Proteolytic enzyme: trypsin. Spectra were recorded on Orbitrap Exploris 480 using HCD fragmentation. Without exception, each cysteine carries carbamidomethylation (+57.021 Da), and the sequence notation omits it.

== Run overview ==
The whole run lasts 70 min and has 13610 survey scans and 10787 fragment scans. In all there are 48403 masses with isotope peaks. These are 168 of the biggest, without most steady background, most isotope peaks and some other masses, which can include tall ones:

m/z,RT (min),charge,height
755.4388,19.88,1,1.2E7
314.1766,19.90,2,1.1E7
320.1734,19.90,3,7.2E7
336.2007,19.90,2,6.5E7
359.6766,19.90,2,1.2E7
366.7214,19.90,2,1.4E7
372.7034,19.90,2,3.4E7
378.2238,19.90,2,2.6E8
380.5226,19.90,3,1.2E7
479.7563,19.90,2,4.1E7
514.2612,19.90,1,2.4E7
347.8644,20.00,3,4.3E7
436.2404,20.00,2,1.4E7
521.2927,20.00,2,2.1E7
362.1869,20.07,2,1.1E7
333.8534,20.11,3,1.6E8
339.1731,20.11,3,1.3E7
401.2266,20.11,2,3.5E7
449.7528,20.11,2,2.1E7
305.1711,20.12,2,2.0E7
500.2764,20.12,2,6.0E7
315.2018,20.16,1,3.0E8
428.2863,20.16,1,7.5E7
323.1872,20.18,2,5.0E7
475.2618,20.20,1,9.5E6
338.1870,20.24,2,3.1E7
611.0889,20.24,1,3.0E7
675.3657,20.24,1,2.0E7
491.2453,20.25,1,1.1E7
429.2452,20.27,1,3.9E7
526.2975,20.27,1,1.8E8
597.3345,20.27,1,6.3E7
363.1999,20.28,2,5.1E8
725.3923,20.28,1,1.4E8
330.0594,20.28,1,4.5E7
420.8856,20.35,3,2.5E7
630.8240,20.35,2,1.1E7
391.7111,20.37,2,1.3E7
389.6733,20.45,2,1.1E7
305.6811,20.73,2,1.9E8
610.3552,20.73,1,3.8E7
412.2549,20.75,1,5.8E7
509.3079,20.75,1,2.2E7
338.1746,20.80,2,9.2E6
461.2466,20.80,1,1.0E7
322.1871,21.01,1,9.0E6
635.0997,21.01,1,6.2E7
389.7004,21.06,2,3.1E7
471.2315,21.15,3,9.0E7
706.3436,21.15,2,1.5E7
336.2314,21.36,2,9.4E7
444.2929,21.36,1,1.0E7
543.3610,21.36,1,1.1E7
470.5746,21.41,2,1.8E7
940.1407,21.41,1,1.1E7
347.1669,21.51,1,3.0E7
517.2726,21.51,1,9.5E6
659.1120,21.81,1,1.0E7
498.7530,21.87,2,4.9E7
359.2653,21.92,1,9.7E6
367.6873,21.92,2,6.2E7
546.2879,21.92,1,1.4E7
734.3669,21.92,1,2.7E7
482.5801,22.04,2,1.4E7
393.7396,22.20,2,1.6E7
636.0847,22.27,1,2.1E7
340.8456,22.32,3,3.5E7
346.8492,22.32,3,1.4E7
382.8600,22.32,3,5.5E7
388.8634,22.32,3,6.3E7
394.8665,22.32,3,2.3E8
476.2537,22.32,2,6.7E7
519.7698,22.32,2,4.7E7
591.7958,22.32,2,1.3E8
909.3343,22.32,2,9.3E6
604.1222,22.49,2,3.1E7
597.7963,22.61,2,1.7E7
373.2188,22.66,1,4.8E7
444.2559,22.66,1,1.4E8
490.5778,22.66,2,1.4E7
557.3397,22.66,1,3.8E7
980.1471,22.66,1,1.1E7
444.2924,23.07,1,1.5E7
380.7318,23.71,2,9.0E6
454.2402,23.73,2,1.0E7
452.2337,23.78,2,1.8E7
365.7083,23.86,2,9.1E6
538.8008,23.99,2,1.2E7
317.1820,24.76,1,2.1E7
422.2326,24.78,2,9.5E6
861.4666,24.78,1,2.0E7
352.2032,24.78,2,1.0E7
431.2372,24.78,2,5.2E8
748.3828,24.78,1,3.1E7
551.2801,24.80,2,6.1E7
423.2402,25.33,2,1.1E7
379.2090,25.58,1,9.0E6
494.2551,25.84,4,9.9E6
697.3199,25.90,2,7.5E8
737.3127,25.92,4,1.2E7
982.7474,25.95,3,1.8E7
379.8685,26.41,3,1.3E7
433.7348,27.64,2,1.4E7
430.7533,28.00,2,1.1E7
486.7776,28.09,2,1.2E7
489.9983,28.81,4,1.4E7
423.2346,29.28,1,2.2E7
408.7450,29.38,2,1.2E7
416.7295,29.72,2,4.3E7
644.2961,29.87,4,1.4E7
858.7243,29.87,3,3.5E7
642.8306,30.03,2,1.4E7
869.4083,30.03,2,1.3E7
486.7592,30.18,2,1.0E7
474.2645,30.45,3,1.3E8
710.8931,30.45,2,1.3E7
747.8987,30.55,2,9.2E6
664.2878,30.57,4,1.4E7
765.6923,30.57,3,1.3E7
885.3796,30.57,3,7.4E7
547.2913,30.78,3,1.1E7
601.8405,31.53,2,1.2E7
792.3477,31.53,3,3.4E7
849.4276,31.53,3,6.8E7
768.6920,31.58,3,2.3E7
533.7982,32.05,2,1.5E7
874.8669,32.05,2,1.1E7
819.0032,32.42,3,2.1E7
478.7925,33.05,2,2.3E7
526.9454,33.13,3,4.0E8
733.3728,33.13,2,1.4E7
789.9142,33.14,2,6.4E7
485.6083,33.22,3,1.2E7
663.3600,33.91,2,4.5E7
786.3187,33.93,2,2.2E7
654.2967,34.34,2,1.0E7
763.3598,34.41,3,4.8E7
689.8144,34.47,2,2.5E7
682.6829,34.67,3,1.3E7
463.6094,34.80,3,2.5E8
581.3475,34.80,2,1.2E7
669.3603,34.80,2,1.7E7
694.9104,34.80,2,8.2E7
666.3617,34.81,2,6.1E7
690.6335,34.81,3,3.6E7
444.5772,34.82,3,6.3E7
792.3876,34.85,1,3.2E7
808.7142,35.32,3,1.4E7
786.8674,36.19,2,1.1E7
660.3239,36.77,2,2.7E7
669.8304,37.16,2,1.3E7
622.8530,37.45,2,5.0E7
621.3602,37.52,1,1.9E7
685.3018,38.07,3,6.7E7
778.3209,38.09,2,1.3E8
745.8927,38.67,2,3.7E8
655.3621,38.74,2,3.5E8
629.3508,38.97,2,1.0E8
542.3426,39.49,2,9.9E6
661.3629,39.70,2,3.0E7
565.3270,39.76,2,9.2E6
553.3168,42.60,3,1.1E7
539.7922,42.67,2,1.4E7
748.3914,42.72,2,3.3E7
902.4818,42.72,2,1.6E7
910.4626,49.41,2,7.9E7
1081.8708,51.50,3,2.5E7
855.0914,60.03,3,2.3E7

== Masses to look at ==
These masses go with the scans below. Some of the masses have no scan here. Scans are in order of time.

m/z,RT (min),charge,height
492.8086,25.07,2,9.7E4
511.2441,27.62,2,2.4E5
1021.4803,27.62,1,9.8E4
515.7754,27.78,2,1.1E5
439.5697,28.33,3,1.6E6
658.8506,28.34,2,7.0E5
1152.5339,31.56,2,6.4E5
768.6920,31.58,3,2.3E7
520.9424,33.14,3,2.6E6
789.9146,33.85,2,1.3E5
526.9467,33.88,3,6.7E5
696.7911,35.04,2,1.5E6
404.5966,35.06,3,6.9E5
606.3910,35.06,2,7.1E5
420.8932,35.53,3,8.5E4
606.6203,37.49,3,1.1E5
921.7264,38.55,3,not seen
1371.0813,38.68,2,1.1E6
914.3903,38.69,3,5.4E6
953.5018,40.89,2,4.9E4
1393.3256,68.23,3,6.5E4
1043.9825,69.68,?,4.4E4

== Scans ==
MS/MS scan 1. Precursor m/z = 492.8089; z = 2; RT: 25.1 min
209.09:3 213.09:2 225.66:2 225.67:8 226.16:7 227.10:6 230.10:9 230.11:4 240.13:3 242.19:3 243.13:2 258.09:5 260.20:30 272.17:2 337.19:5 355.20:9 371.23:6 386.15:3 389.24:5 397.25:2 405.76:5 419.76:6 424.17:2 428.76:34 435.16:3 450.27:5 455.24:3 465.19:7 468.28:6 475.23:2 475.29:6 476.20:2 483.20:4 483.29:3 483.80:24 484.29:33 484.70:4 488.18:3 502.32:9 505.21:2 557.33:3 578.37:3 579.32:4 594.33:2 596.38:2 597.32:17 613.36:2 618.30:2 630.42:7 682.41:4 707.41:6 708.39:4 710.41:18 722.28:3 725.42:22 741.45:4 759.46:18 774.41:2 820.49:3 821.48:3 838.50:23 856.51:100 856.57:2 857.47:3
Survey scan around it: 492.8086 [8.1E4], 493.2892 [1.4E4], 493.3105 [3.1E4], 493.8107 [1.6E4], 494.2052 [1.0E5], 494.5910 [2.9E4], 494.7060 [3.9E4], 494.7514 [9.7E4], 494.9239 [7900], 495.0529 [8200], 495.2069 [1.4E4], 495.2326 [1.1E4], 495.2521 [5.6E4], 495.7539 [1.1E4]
What it could be:
1. KPEKLELK: confident
Fragment ions: 856.51 [y7] | 428.76 [y7^2+] | 484.29 [parent-NH3^2+] | 260.20 [y2] | 483.80 [parent-H2O^2+] | 838.50 [b7] | 725.42 [b6] | 759.46 [y6] | 710.41 [internal-PEKLEL] | 597.32 [internal-PEKLE] | 355.20 [b3] | 502.32 [y4] | 630.42 [y5] | 226.16 [b2] | 371.23 [y3-H2O] | 468.28 [internal-PEKL] | 419.76 [b7^2+] | 707.41 [b6-H2O] | 227.10 [internal-PE] | 337.19 [b3-H2O] | 389.24 [y3] | 708.39 [b6-NH3] | 741.45 [y6-H2O] | 578.37 [b5-H2O] | 242.19 [y2-H2O] | 209.09 [internal-PE-H2O] | 820.49 [b7-H2O] | 821.48 [b7-NH3] | 483.29 [b4] | 243.13 [internal-LE] | 596.38 [b5]

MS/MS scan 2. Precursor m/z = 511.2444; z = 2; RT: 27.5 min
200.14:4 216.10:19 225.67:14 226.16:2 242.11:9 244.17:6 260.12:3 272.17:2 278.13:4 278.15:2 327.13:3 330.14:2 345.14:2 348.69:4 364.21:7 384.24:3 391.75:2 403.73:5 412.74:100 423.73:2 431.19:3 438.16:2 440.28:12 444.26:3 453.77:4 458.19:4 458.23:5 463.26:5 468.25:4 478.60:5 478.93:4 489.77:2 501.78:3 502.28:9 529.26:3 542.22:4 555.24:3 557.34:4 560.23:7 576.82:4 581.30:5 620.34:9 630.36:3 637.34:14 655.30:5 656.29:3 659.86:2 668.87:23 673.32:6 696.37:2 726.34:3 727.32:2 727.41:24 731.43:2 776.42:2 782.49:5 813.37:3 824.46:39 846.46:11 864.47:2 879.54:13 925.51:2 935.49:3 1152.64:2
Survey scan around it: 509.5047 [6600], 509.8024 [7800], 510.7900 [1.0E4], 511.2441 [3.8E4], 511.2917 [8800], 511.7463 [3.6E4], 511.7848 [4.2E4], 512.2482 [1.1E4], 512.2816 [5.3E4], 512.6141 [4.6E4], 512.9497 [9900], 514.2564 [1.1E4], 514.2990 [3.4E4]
What it could be:
1. SQNTELASTA: fairly confident
Fragment ions: 216.10 [b2] | 560.23 [b5] | 673.32 [b6] | 655.30 [b6-H2O] | 542.22 [b5-H2O] | 278.13 [y3] | 260.12 [y3-H2O] | 726.34 [b7-H2O] | 656.29 [b6-NH3] | 431.19 [b4] | 813.37 [b8-H2O] | 727.32 [b7-NH3] | 330.14 [b3]

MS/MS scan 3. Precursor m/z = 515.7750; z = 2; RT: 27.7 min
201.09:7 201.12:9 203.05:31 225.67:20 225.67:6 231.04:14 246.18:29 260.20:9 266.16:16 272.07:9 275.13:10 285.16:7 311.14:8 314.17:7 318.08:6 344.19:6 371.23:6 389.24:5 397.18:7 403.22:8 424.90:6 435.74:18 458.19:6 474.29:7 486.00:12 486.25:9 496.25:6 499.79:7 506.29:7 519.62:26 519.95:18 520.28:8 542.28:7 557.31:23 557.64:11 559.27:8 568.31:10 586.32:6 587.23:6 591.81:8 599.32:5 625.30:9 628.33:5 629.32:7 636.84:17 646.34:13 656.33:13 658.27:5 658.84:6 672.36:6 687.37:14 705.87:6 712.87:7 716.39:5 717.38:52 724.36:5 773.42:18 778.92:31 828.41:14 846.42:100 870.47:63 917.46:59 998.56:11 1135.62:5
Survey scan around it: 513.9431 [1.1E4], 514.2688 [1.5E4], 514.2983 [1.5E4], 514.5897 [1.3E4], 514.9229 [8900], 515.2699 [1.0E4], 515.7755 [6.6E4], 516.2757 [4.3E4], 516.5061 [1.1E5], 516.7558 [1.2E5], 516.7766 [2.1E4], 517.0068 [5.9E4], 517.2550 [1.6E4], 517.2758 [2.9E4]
What it could be:
1. LAEAQEELK: confident
Fragment ions: 846.42 [y7] | 917.46 [y8] | 717.38 [y6] | 828.41 [y7-H2O] | 646.34 [y5] | 260.20 [y2] | 314.17 [b3] | 629.32 [y5-NH3] | 458.19 [internal-EAQE] | 371.23 [y3-H2O] | 628.33 [y5-H2O] | 389.24 [y3]

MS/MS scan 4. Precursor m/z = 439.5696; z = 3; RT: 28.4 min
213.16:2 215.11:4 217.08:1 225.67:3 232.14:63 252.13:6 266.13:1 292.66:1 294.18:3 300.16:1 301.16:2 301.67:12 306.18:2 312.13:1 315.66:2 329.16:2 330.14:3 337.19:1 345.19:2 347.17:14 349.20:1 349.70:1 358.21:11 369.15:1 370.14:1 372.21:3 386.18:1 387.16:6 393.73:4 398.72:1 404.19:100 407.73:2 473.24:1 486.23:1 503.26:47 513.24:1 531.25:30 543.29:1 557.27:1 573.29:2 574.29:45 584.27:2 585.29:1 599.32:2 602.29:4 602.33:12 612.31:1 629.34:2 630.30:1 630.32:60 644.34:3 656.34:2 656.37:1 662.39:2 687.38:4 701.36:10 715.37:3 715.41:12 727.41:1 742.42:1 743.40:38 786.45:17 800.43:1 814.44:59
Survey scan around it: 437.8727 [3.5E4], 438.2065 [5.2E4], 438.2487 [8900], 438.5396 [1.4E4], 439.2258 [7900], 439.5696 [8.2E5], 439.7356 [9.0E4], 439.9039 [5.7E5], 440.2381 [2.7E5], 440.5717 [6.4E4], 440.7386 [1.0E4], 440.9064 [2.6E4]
What it could be:
1. [Acetyl]-M[Oxidation]SIILGIDPGSR: fairly confident
Fragment ions: 814.44 [y8] | 503.26 [b4] | 531.25 [y5] | 786.45 [b7] | 701.36 [y7] | 644.34 [y6] | 301.16 [y3-H2O] | 407.73 [y8^2+] | 398.72 [y8-H2O^2+] | 266.13 [y5^2+] | 513.24 [y5-H2O]

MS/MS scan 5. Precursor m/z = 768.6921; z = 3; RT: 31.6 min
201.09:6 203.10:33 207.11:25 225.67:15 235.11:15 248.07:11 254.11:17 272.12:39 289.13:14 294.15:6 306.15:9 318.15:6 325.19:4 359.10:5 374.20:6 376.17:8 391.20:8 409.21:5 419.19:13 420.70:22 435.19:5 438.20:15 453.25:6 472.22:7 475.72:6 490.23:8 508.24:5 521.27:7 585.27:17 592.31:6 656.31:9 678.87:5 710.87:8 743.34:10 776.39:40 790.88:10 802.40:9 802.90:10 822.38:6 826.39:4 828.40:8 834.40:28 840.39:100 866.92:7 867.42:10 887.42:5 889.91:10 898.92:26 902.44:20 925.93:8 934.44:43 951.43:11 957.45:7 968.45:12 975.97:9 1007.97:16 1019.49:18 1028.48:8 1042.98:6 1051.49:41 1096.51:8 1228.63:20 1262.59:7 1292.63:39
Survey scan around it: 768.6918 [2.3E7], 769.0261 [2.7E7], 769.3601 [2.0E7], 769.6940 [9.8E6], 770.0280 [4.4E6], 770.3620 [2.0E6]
What it could be:
1. TTSFAESCKPVQQPSAFGSM[Oxidation]K: confident
Fragment ions: 840.39 [y8] | 934.44 [y17^2+] | 1051.49 [y19^2+] | 776.39 [y8-CH4SO] | 1292.63 [y12] | 272.12 [b3-H2O] | 203.10 [b2] | 834.40 [y15^2+] | 898.92 [y16^2+] | 207.11 [internal-SF-CO] | 420.70 [y8^2+] | 902.44 [y17-CH4SO^2+] | 1228.63 [y12-CH4SO] | 1019.49 [y19-CH4SO^2+] | 585.27 [y5] | 1007.97 [y18^2+] | 438.20 [y4] | 235.11 [internal-SF] | 289.13 [internal-CK] | 419.19 [b4-H2O] | 968.45 [y9] | 951.43 [y9-NH3] | 248.07 [internal-SC] | 790.88 [y14^2+] | 743.34 [y7] | 889.91 [y16-H2O^2+] | 802.90 [y15-CH4SO^2+ iso1] | 867.42 [y16-CH4SO^2+ iso1] | 975.97 [y18-CH4SO^2+] | 306.15 [internal-SFA] | 802.40 [y15-CH4SO^2+] | 656.31 [y6] | 490.23 [b5-H2O] | 710.87 [y13^2+] | 1096.51 [y10] | 925.93 [y17-NH3^2+] | 376.17 [internal-SCK] | 521.27 [y5-CH4SO] | 866.92 [y16-CH4SO^2+] | 475.72 [y9-H2O^2+] | 374.20 [y4-CH4SO] | 822.38 [y8-H2O] | 592.31 [y6-CH4SO] | 294.15 [y2] | 201.09 [internal-AE] | 1042.98 [y19-NH3^2+] | 453.25 [internal-PVQQ] | 678.87 [y13-CH4SO^2+] | 435.19 [internal-SFAE] | 508.24 [b5] | 325.19 [internal-PVQ]

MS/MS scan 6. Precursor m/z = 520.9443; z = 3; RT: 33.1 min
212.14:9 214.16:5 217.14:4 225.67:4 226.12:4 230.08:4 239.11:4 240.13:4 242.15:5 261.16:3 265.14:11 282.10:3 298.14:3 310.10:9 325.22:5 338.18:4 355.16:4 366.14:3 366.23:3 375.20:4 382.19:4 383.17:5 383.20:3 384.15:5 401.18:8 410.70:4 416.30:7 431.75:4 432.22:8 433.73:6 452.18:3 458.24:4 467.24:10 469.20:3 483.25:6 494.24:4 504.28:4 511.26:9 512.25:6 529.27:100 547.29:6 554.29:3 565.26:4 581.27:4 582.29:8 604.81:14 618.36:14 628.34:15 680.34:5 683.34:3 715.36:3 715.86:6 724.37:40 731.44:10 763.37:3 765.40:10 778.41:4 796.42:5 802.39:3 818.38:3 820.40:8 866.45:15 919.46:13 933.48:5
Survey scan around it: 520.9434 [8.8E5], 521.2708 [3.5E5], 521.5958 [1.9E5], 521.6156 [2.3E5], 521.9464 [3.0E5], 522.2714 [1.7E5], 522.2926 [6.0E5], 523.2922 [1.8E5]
What it could be:
1. IGS[Dehydrated]LDNITHVPGGGNK: fairly confident
Fragment ions: 529.27 [y6] | 724.37 [y15^2+] | 628.34 [y7] | 866.45 [y9] | 604.81 [y12^2+] | 265.14 [y6^2+] | 765.40 [y8] | 467.24 [b9^2+] | 212.14 [a3] | 432.22 [y5] | 582.29 [b6] | 512.25 [y6-NH3] | 547.29 [y11^2+] | 715.86 [y15-NH3^2+] | 483.25 [y15^3+] | 433.73 [y9^2+] | 933.48 [b9] | 796.42 [b8] | 383.17 [internal-PGGGN] | 240.13 [b3] | 375.20 [y4] | 230.08 [internal-DN] | 458.24 [b9-H2O^2+] | 355.16 [internal-GS[Dehydrated]LD] | 778.41 [b8-H2O] | 338.18 [internal-THV] | 565.26 [b6-NH3] | 239.11 [internal-TH] | 383.20 [y8^2+] | 554.29 [a6] | 298.14 [internal-S[Dehydrated]LD] | 261.16 [y2] | 715.36 [y15-H2O^2+]

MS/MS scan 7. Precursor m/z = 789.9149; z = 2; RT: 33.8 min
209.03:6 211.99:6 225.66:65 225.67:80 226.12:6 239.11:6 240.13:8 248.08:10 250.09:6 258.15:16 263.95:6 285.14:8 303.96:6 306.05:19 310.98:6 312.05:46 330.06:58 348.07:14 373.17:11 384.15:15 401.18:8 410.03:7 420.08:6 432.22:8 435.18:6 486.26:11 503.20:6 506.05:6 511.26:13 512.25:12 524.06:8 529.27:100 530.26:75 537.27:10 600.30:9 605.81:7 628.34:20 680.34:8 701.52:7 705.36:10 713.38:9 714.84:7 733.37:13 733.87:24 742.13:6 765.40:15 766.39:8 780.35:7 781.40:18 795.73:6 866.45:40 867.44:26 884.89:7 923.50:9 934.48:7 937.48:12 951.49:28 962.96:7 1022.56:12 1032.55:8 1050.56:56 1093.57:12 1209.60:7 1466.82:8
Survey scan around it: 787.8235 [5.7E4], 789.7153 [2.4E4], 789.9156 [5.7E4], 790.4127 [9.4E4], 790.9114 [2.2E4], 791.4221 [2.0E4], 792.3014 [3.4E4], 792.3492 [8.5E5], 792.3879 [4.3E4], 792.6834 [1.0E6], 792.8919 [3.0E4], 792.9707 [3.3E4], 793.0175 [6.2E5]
Against scan 6, this peptide measures about 18.00 Da heavier. Shared peaks include that scan's y5, y6, y7, y8 and y9. Moved by the same mass, divided by the ion's charge: that scan's b3 to 258.15, b6 to 600.30, b9 to 951.49, y15^2+ to 733.37.
What it could be:
1. IGSLDNITHVPGGGNK: confident
Fragment ions: 529.27 [y6] | 1050.56 [b10] | 866.45 [y9] | 951.49 [b9] | 628.34 [y7] | 781.40 [parent-NH3^2+] | 258.15 [b3] | 765.40 [y8] | 733.37 [y15^2+] | 1022.56 [a10] | 1093.57 [y11] | 512.25 [y6-NH3] | 486.26 [b5] | 373.17 [internal-GSLD] | 600.30 [b6] | 713.38 [b7] | 923.50 [a9] | 240.13 [b3-H2O] | 1032.55 [b10-H2O] | 432.22 [y5]

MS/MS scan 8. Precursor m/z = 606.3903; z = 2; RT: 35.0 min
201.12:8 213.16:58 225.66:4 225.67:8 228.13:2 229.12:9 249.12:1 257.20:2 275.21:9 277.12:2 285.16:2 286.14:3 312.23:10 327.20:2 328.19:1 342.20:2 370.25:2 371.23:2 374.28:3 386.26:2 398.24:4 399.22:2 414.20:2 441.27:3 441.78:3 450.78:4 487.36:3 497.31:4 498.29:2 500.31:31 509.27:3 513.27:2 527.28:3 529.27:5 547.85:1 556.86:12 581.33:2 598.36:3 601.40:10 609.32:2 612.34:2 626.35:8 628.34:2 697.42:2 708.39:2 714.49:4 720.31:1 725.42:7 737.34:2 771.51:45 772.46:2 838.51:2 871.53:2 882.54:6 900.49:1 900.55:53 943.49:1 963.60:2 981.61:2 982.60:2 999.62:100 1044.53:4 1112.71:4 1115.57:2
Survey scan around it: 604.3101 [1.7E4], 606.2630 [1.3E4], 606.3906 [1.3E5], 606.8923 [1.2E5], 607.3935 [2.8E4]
What it could be:
1. VIVEGINLVKK: confident
Fragment ions: 999.62 [y9] | 213.16 [b2] | 900.55 [y8] | 771.51 [y7] | 500.31 [y9^2+] | 556.86 [y10^2+] | 312.23 [b3] | 601.40 [y5] | 275.21 [y2] | 229.12 [internal-VE] | 201.12 [internal-VE-CO] | 725.42 [b7] | 882.54 [y8-H2O] | 450.78 [y8^2+] | 398.24 [internal-GINL] | 1112.71 [y10] | 714.49 [y6] | 286.14 [internal-VEG] | 374.28 [y3] | 487.36 [y4] | 441.78 [y8-H2O^2+] | 441.27 [b4] | 414.20 [internal-EGIN] | 981.61 [y9-H2O] | 386.26 [y7^2+] | 838.51 [b8] | 697.42 [a7] | 327.20 [internal-NLV] | 708.39 [b7-NH3] | 982.60 [y9-NH3] | 342.20 [internal-IVE] | 257.20 [y2-H2O] | 285.16 [internal-GIN] | 498.29 [b5] | 228.13 [internal-IN] | 399.22 [internal-IVEG] | 547.85 [y10-H2O^2+]

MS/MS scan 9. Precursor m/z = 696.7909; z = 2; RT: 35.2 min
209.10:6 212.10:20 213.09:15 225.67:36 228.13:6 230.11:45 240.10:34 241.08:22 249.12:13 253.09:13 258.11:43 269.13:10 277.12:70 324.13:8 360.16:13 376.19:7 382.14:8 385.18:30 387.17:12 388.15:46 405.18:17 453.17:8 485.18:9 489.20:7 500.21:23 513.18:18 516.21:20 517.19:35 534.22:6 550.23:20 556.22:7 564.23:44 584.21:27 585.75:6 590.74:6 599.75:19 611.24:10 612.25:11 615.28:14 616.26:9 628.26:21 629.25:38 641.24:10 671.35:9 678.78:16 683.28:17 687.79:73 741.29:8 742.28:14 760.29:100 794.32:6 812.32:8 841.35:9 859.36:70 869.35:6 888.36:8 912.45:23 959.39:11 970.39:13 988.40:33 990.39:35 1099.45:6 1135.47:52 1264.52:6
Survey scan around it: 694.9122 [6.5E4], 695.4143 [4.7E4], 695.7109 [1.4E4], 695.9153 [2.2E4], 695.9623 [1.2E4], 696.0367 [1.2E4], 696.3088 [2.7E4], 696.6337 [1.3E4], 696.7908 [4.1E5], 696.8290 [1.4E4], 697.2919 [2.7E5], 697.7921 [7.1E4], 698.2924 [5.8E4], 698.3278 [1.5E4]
What it could be:
1. QEFEVMEDHAGT: confident
Fragment ions: 760.29 [y7] | 687.79 [parent-H2O^2+] | 859.36 [y8] | 277.12 [internal-EF] | 1135.47 [y10] | 388.15 [b3-NH3] | 230.11 [a2] | 564.23 [b9-H2O^2+] | 258.11 [b2] | 629.25 [y6] | 990.39 [b8-H2O] | 517.19 [b4-NH3] | 240.10 [b2-H2O] | 988.40 [y9] | 385.18 [y4] | 500.21 [y5] | 241.08 [b2-NH3] | 628.26 [b11-H2O^2+] | 516.21 [b4-H2O] | 599.75 [b10-H2O^2+] | 513.18 [internal-MEDH] | 405.18 [b3] | 615.28 [b5-H2O] | 742.28 [y7-H2O] | 970.39 [y9-H2O] | 249.12 [internal-EF-CO] | 360.16 [internal-EVM] | 253.09 [internal-DH] | 387.17 [b3-H2O] | 611.24 [y6-H2O] | 616.26 [b5-NH3] | 841.35 [y8-H2O] | 382.14 [internal-EDH] | 453.17 [internal-EDHA] | 324.13 [internal-DHA] | 489.20 [internal-EVME] | 376.19 [internal-FEV] | 534.22 [b4] | 209.10 [internal-HA] | 1264.52 [y11]

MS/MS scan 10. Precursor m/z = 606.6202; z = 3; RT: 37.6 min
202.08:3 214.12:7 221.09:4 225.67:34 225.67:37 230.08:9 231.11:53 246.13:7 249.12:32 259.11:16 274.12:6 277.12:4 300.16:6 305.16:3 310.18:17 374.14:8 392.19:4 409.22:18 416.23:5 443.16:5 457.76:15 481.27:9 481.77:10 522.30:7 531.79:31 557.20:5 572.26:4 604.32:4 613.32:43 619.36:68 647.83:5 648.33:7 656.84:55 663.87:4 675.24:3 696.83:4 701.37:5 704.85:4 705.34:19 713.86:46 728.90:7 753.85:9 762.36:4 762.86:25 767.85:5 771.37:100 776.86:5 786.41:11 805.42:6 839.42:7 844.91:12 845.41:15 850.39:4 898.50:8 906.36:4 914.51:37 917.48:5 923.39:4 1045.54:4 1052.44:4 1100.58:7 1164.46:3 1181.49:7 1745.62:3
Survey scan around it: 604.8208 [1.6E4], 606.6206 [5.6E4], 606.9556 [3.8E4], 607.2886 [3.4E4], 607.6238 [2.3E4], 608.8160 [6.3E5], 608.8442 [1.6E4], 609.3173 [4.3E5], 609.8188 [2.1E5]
What it could be:
1. EFDNSYTRGEPLSFR: confident
Fragment ions: 771.37 [y13^2+] | 619.36 [y5] | 656.84 [y11^2+] | 713.86 [y12^2+] | 613.32 [y10^2+] | 249.12 [a2] | 531.79 [y9^2+] | 762.86 [y13-NH3^2+] | 705.34 [y12-NH3^2+] | 409.22 [y3] | 310.18 [y5^2+] | 259.11 [b2-H2O] | 845.41 [y14^2+ iso1] | 844.91 [y14^2+] | 481.77 [y8^2+ iso1] | 481.27 [y8^2+] | 230.08 [internal-DN] | 374.14 [b3-H2O] | 1181.49 [b10-H2O] | 522.30 [y4] | 805.42 [y7] | 647.83 [y11-H2O^2+] | 762.36 [y13-H2O^2+] | 1052.44 [b9-H2O] | 604.32 [y10-H2O^2+] | 392.19 [y3-NH3] | 1045.54 [y9-NH3] | 277.12 [b2] | 704.85 [y12-H2O^2+] | 305.16 [y2-NH3] | 202.08 [internal-NS]

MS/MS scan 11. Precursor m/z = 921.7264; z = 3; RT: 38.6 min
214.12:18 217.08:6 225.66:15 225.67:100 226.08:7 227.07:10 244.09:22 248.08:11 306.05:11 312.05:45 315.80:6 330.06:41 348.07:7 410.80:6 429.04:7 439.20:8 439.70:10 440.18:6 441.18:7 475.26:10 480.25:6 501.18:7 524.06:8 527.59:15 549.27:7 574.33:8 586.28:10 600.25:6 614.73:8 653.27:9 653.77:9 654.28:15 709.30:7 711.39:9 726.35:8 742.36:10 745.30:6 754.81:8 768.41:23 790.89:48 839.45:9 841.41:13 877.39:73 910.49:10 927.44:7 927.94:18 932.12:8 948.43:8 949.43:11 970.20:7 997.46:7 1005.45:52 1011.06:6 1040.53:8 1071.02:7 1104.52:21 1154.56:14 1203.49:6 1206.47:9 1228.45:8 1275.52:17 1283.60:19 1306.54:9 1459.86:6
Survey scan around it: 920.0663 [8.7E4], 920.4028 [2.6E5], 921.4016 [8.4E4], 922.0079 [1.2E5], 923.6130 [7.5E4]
What it could be:
1. NVGSFDNNDENVGSGMVGAPACGDVMK, carrying a sodium ion in place of a proton (+21.982 Da) at an undetermined site: tentative
Fragment ions: 877.39 [y8] | 1005.45 [y10] | 1104.52 [y11] | 214.12 [b2] | 1275.52 [y25^2+] | 948.43 [y9] | 1228.45 [b11] | 439.20 [y8^2+] | 709.30 [y6] | 501.18 [internal-PACGD] | 549.27 [y5] | 1203.49 [y23^2+] | 600.25 [internal-PACGDV]

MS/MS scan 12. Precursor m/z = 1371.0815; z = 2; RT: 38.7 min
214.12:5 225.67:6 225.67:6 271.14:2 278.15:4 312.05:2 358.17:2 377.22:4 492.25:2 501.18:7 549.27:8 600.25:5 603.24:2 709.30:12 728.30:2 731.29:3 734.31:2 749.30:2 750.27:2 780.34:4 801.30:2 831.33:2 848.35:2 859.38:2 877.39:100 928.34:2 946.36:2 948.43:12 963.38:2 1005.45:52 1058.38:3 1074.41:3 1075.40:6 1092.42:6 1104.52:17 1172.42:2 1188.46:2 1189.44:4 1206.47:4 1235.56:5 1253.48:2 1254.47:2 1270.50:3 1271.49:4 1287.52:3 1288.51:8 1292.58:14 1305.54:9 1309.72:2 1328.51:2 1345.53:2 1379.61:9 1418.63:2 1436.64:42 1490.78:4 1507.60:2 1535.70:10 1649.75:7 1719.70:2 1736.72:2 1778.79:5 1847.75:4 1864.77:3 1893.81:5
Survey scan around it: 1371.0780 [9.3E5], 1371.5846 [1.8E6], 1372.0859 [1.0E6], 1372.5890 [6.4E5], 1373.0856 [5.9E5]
What it could be:
1. NVGSFDNNDENVGSGMVGAPACGDVMK: confident
Fragment ions: 877.39 [y8] | 1005.45 [y10] | 1436.64 [y15] | 1104.52 [y11] | 1292.58 [y13] | 709.30 [y6] | 948.43 [y9] | 1535.70 [y16] | 1305.54 [b12] | 1379.61 [y14] | 549.27 [y5] | 1288.51 [b12-NH3] | 1649.75 [y17] | 501.18 [internal-PACGD] | 1092.42 [b10] | 1075.40 [b10-NH3] | 600.25 [internal-PACGDV] | 214.12 [b2] | 1778.79 [y18] | 1235.56 [y12] | 1893.81 [y19] | 780.34 [y7] | 377.22 [y3] | 1189.44 [b11-NH3] | 278.15 [y2] | 1206.47 [b11] | 1847.75 [b19-NH3] | 1074.41 [b10-H2O] | 1287.52 [b12-H2O] | 1864.77 [b19] | 859.38 [y8-H2O] | 831.33 [b8-NH3] | 271.14 [b3] | 1736.72 [b17] | 946.36 [b9-NH3] | 1719.70 [b17-NH3] | 1418.63 [y15-H2O] | 848.35 [b8] | 492.25 [y4] | 734.31 [b7] | 963.38 [b9] | 358.17 [b4] | 1345.53 [b13-NH3] | 603.24 [b6-NH3] | 1188.46 [b11-H2O]

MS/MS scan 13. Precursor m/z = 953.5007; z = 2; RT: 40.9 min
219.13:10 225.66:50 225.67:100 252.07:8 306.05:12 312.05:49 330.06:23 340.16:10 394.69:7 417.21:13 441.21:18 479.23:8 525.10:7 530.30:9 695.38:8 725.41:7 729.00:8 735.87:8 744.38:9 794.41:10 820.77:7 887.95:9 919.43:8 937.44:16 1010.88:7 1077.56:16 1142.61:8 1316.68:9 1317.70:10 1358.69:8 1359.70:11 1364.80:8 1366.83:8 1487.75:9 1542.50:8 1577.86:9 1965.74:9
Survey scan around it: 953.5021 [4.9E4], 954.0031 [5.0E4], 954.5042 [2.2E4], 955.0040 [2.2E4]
What it could be:
1. VSFTIESGAKGPAAGNVTSL: fairly confident
Fragment ions: 1077.56 [b11] | 417.21 [b4-H2O] | 1359.70 [y15 iso1] | 219.13 [y2] | 1316.68 [b14] | 1487.75 [b16] | 530.30 [b5-H2O] | 744.38 [b16^2+] | 887.95 [b19^2+] | 1358.69 [y15] | 1142.61 [y13] | 735.87 [b16-NH3^2+]

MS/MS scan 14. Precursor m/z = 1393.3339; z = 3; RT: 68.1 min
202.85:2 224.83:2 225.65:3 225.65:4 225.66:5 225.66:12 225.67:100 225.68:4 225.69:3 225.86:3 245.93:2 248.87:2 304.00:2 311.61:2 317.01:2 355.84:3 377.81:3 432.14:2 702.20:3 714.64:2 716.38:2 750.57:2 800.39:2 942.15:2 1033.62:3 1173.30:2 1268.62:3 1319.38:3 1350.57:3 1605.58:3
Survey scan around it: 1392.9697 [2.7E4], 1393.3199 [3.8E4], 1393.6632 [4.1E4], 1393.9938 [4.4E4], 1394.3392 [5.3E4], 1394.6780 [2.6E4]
What it could be: unidentified

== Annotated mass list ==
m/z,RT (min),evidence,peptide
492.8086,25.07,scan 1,KPEKLELK
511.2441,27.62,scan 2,SQNTELASTA
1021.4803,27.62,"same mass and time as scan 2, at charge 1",SQNTELASTA
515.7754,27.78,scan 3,LAEAQEELK
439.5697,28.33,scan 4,[Acetyl]-M[Oxidation]SIILGIDPGSR
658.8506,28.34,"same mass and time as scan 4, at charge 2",[Acetyl]-M[Oxidation]SIILGIDPGSR
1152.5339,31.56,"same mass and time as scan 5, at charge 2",TTSFAESCKPVQQPSAFGSM[Oxidation]K
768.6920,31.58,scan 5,TTSFAESCKPVQQPSAFGSM[Oxidation]K
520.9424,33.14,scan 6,IGS[Dehydrated]LDNITHVPGGGNK
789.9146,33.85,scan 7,IGSLDNITHVPGGGNK
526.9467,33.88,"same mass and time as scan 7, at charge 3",IGSLDNITHVPGGGNK
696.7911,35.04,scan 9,QEFEVMEDHAGT
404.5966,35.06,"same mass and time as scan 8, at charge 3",VIVEGINLVKK
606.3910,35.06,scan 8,VIVEGINLVKK
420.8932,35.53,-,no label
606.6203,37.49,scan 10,EFDNSYTRGEPLSFR
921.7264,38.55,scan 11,"NVGSFDNNDENVGSGMVGAPACGDVMK plus a sodium ion in place of a proton (+21.982 Da), site not determined (only a guess)"
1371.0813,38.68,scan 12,NVGSFDNNDENVGSGMVGAPACGDVMK
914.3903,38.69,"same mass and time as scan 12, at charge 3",NVGSFDNNDENVGSGMVGAPACGDVMK
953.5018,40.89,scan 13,VSFTIESGAKGPAAGNVTSL
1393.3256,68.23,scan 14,no label
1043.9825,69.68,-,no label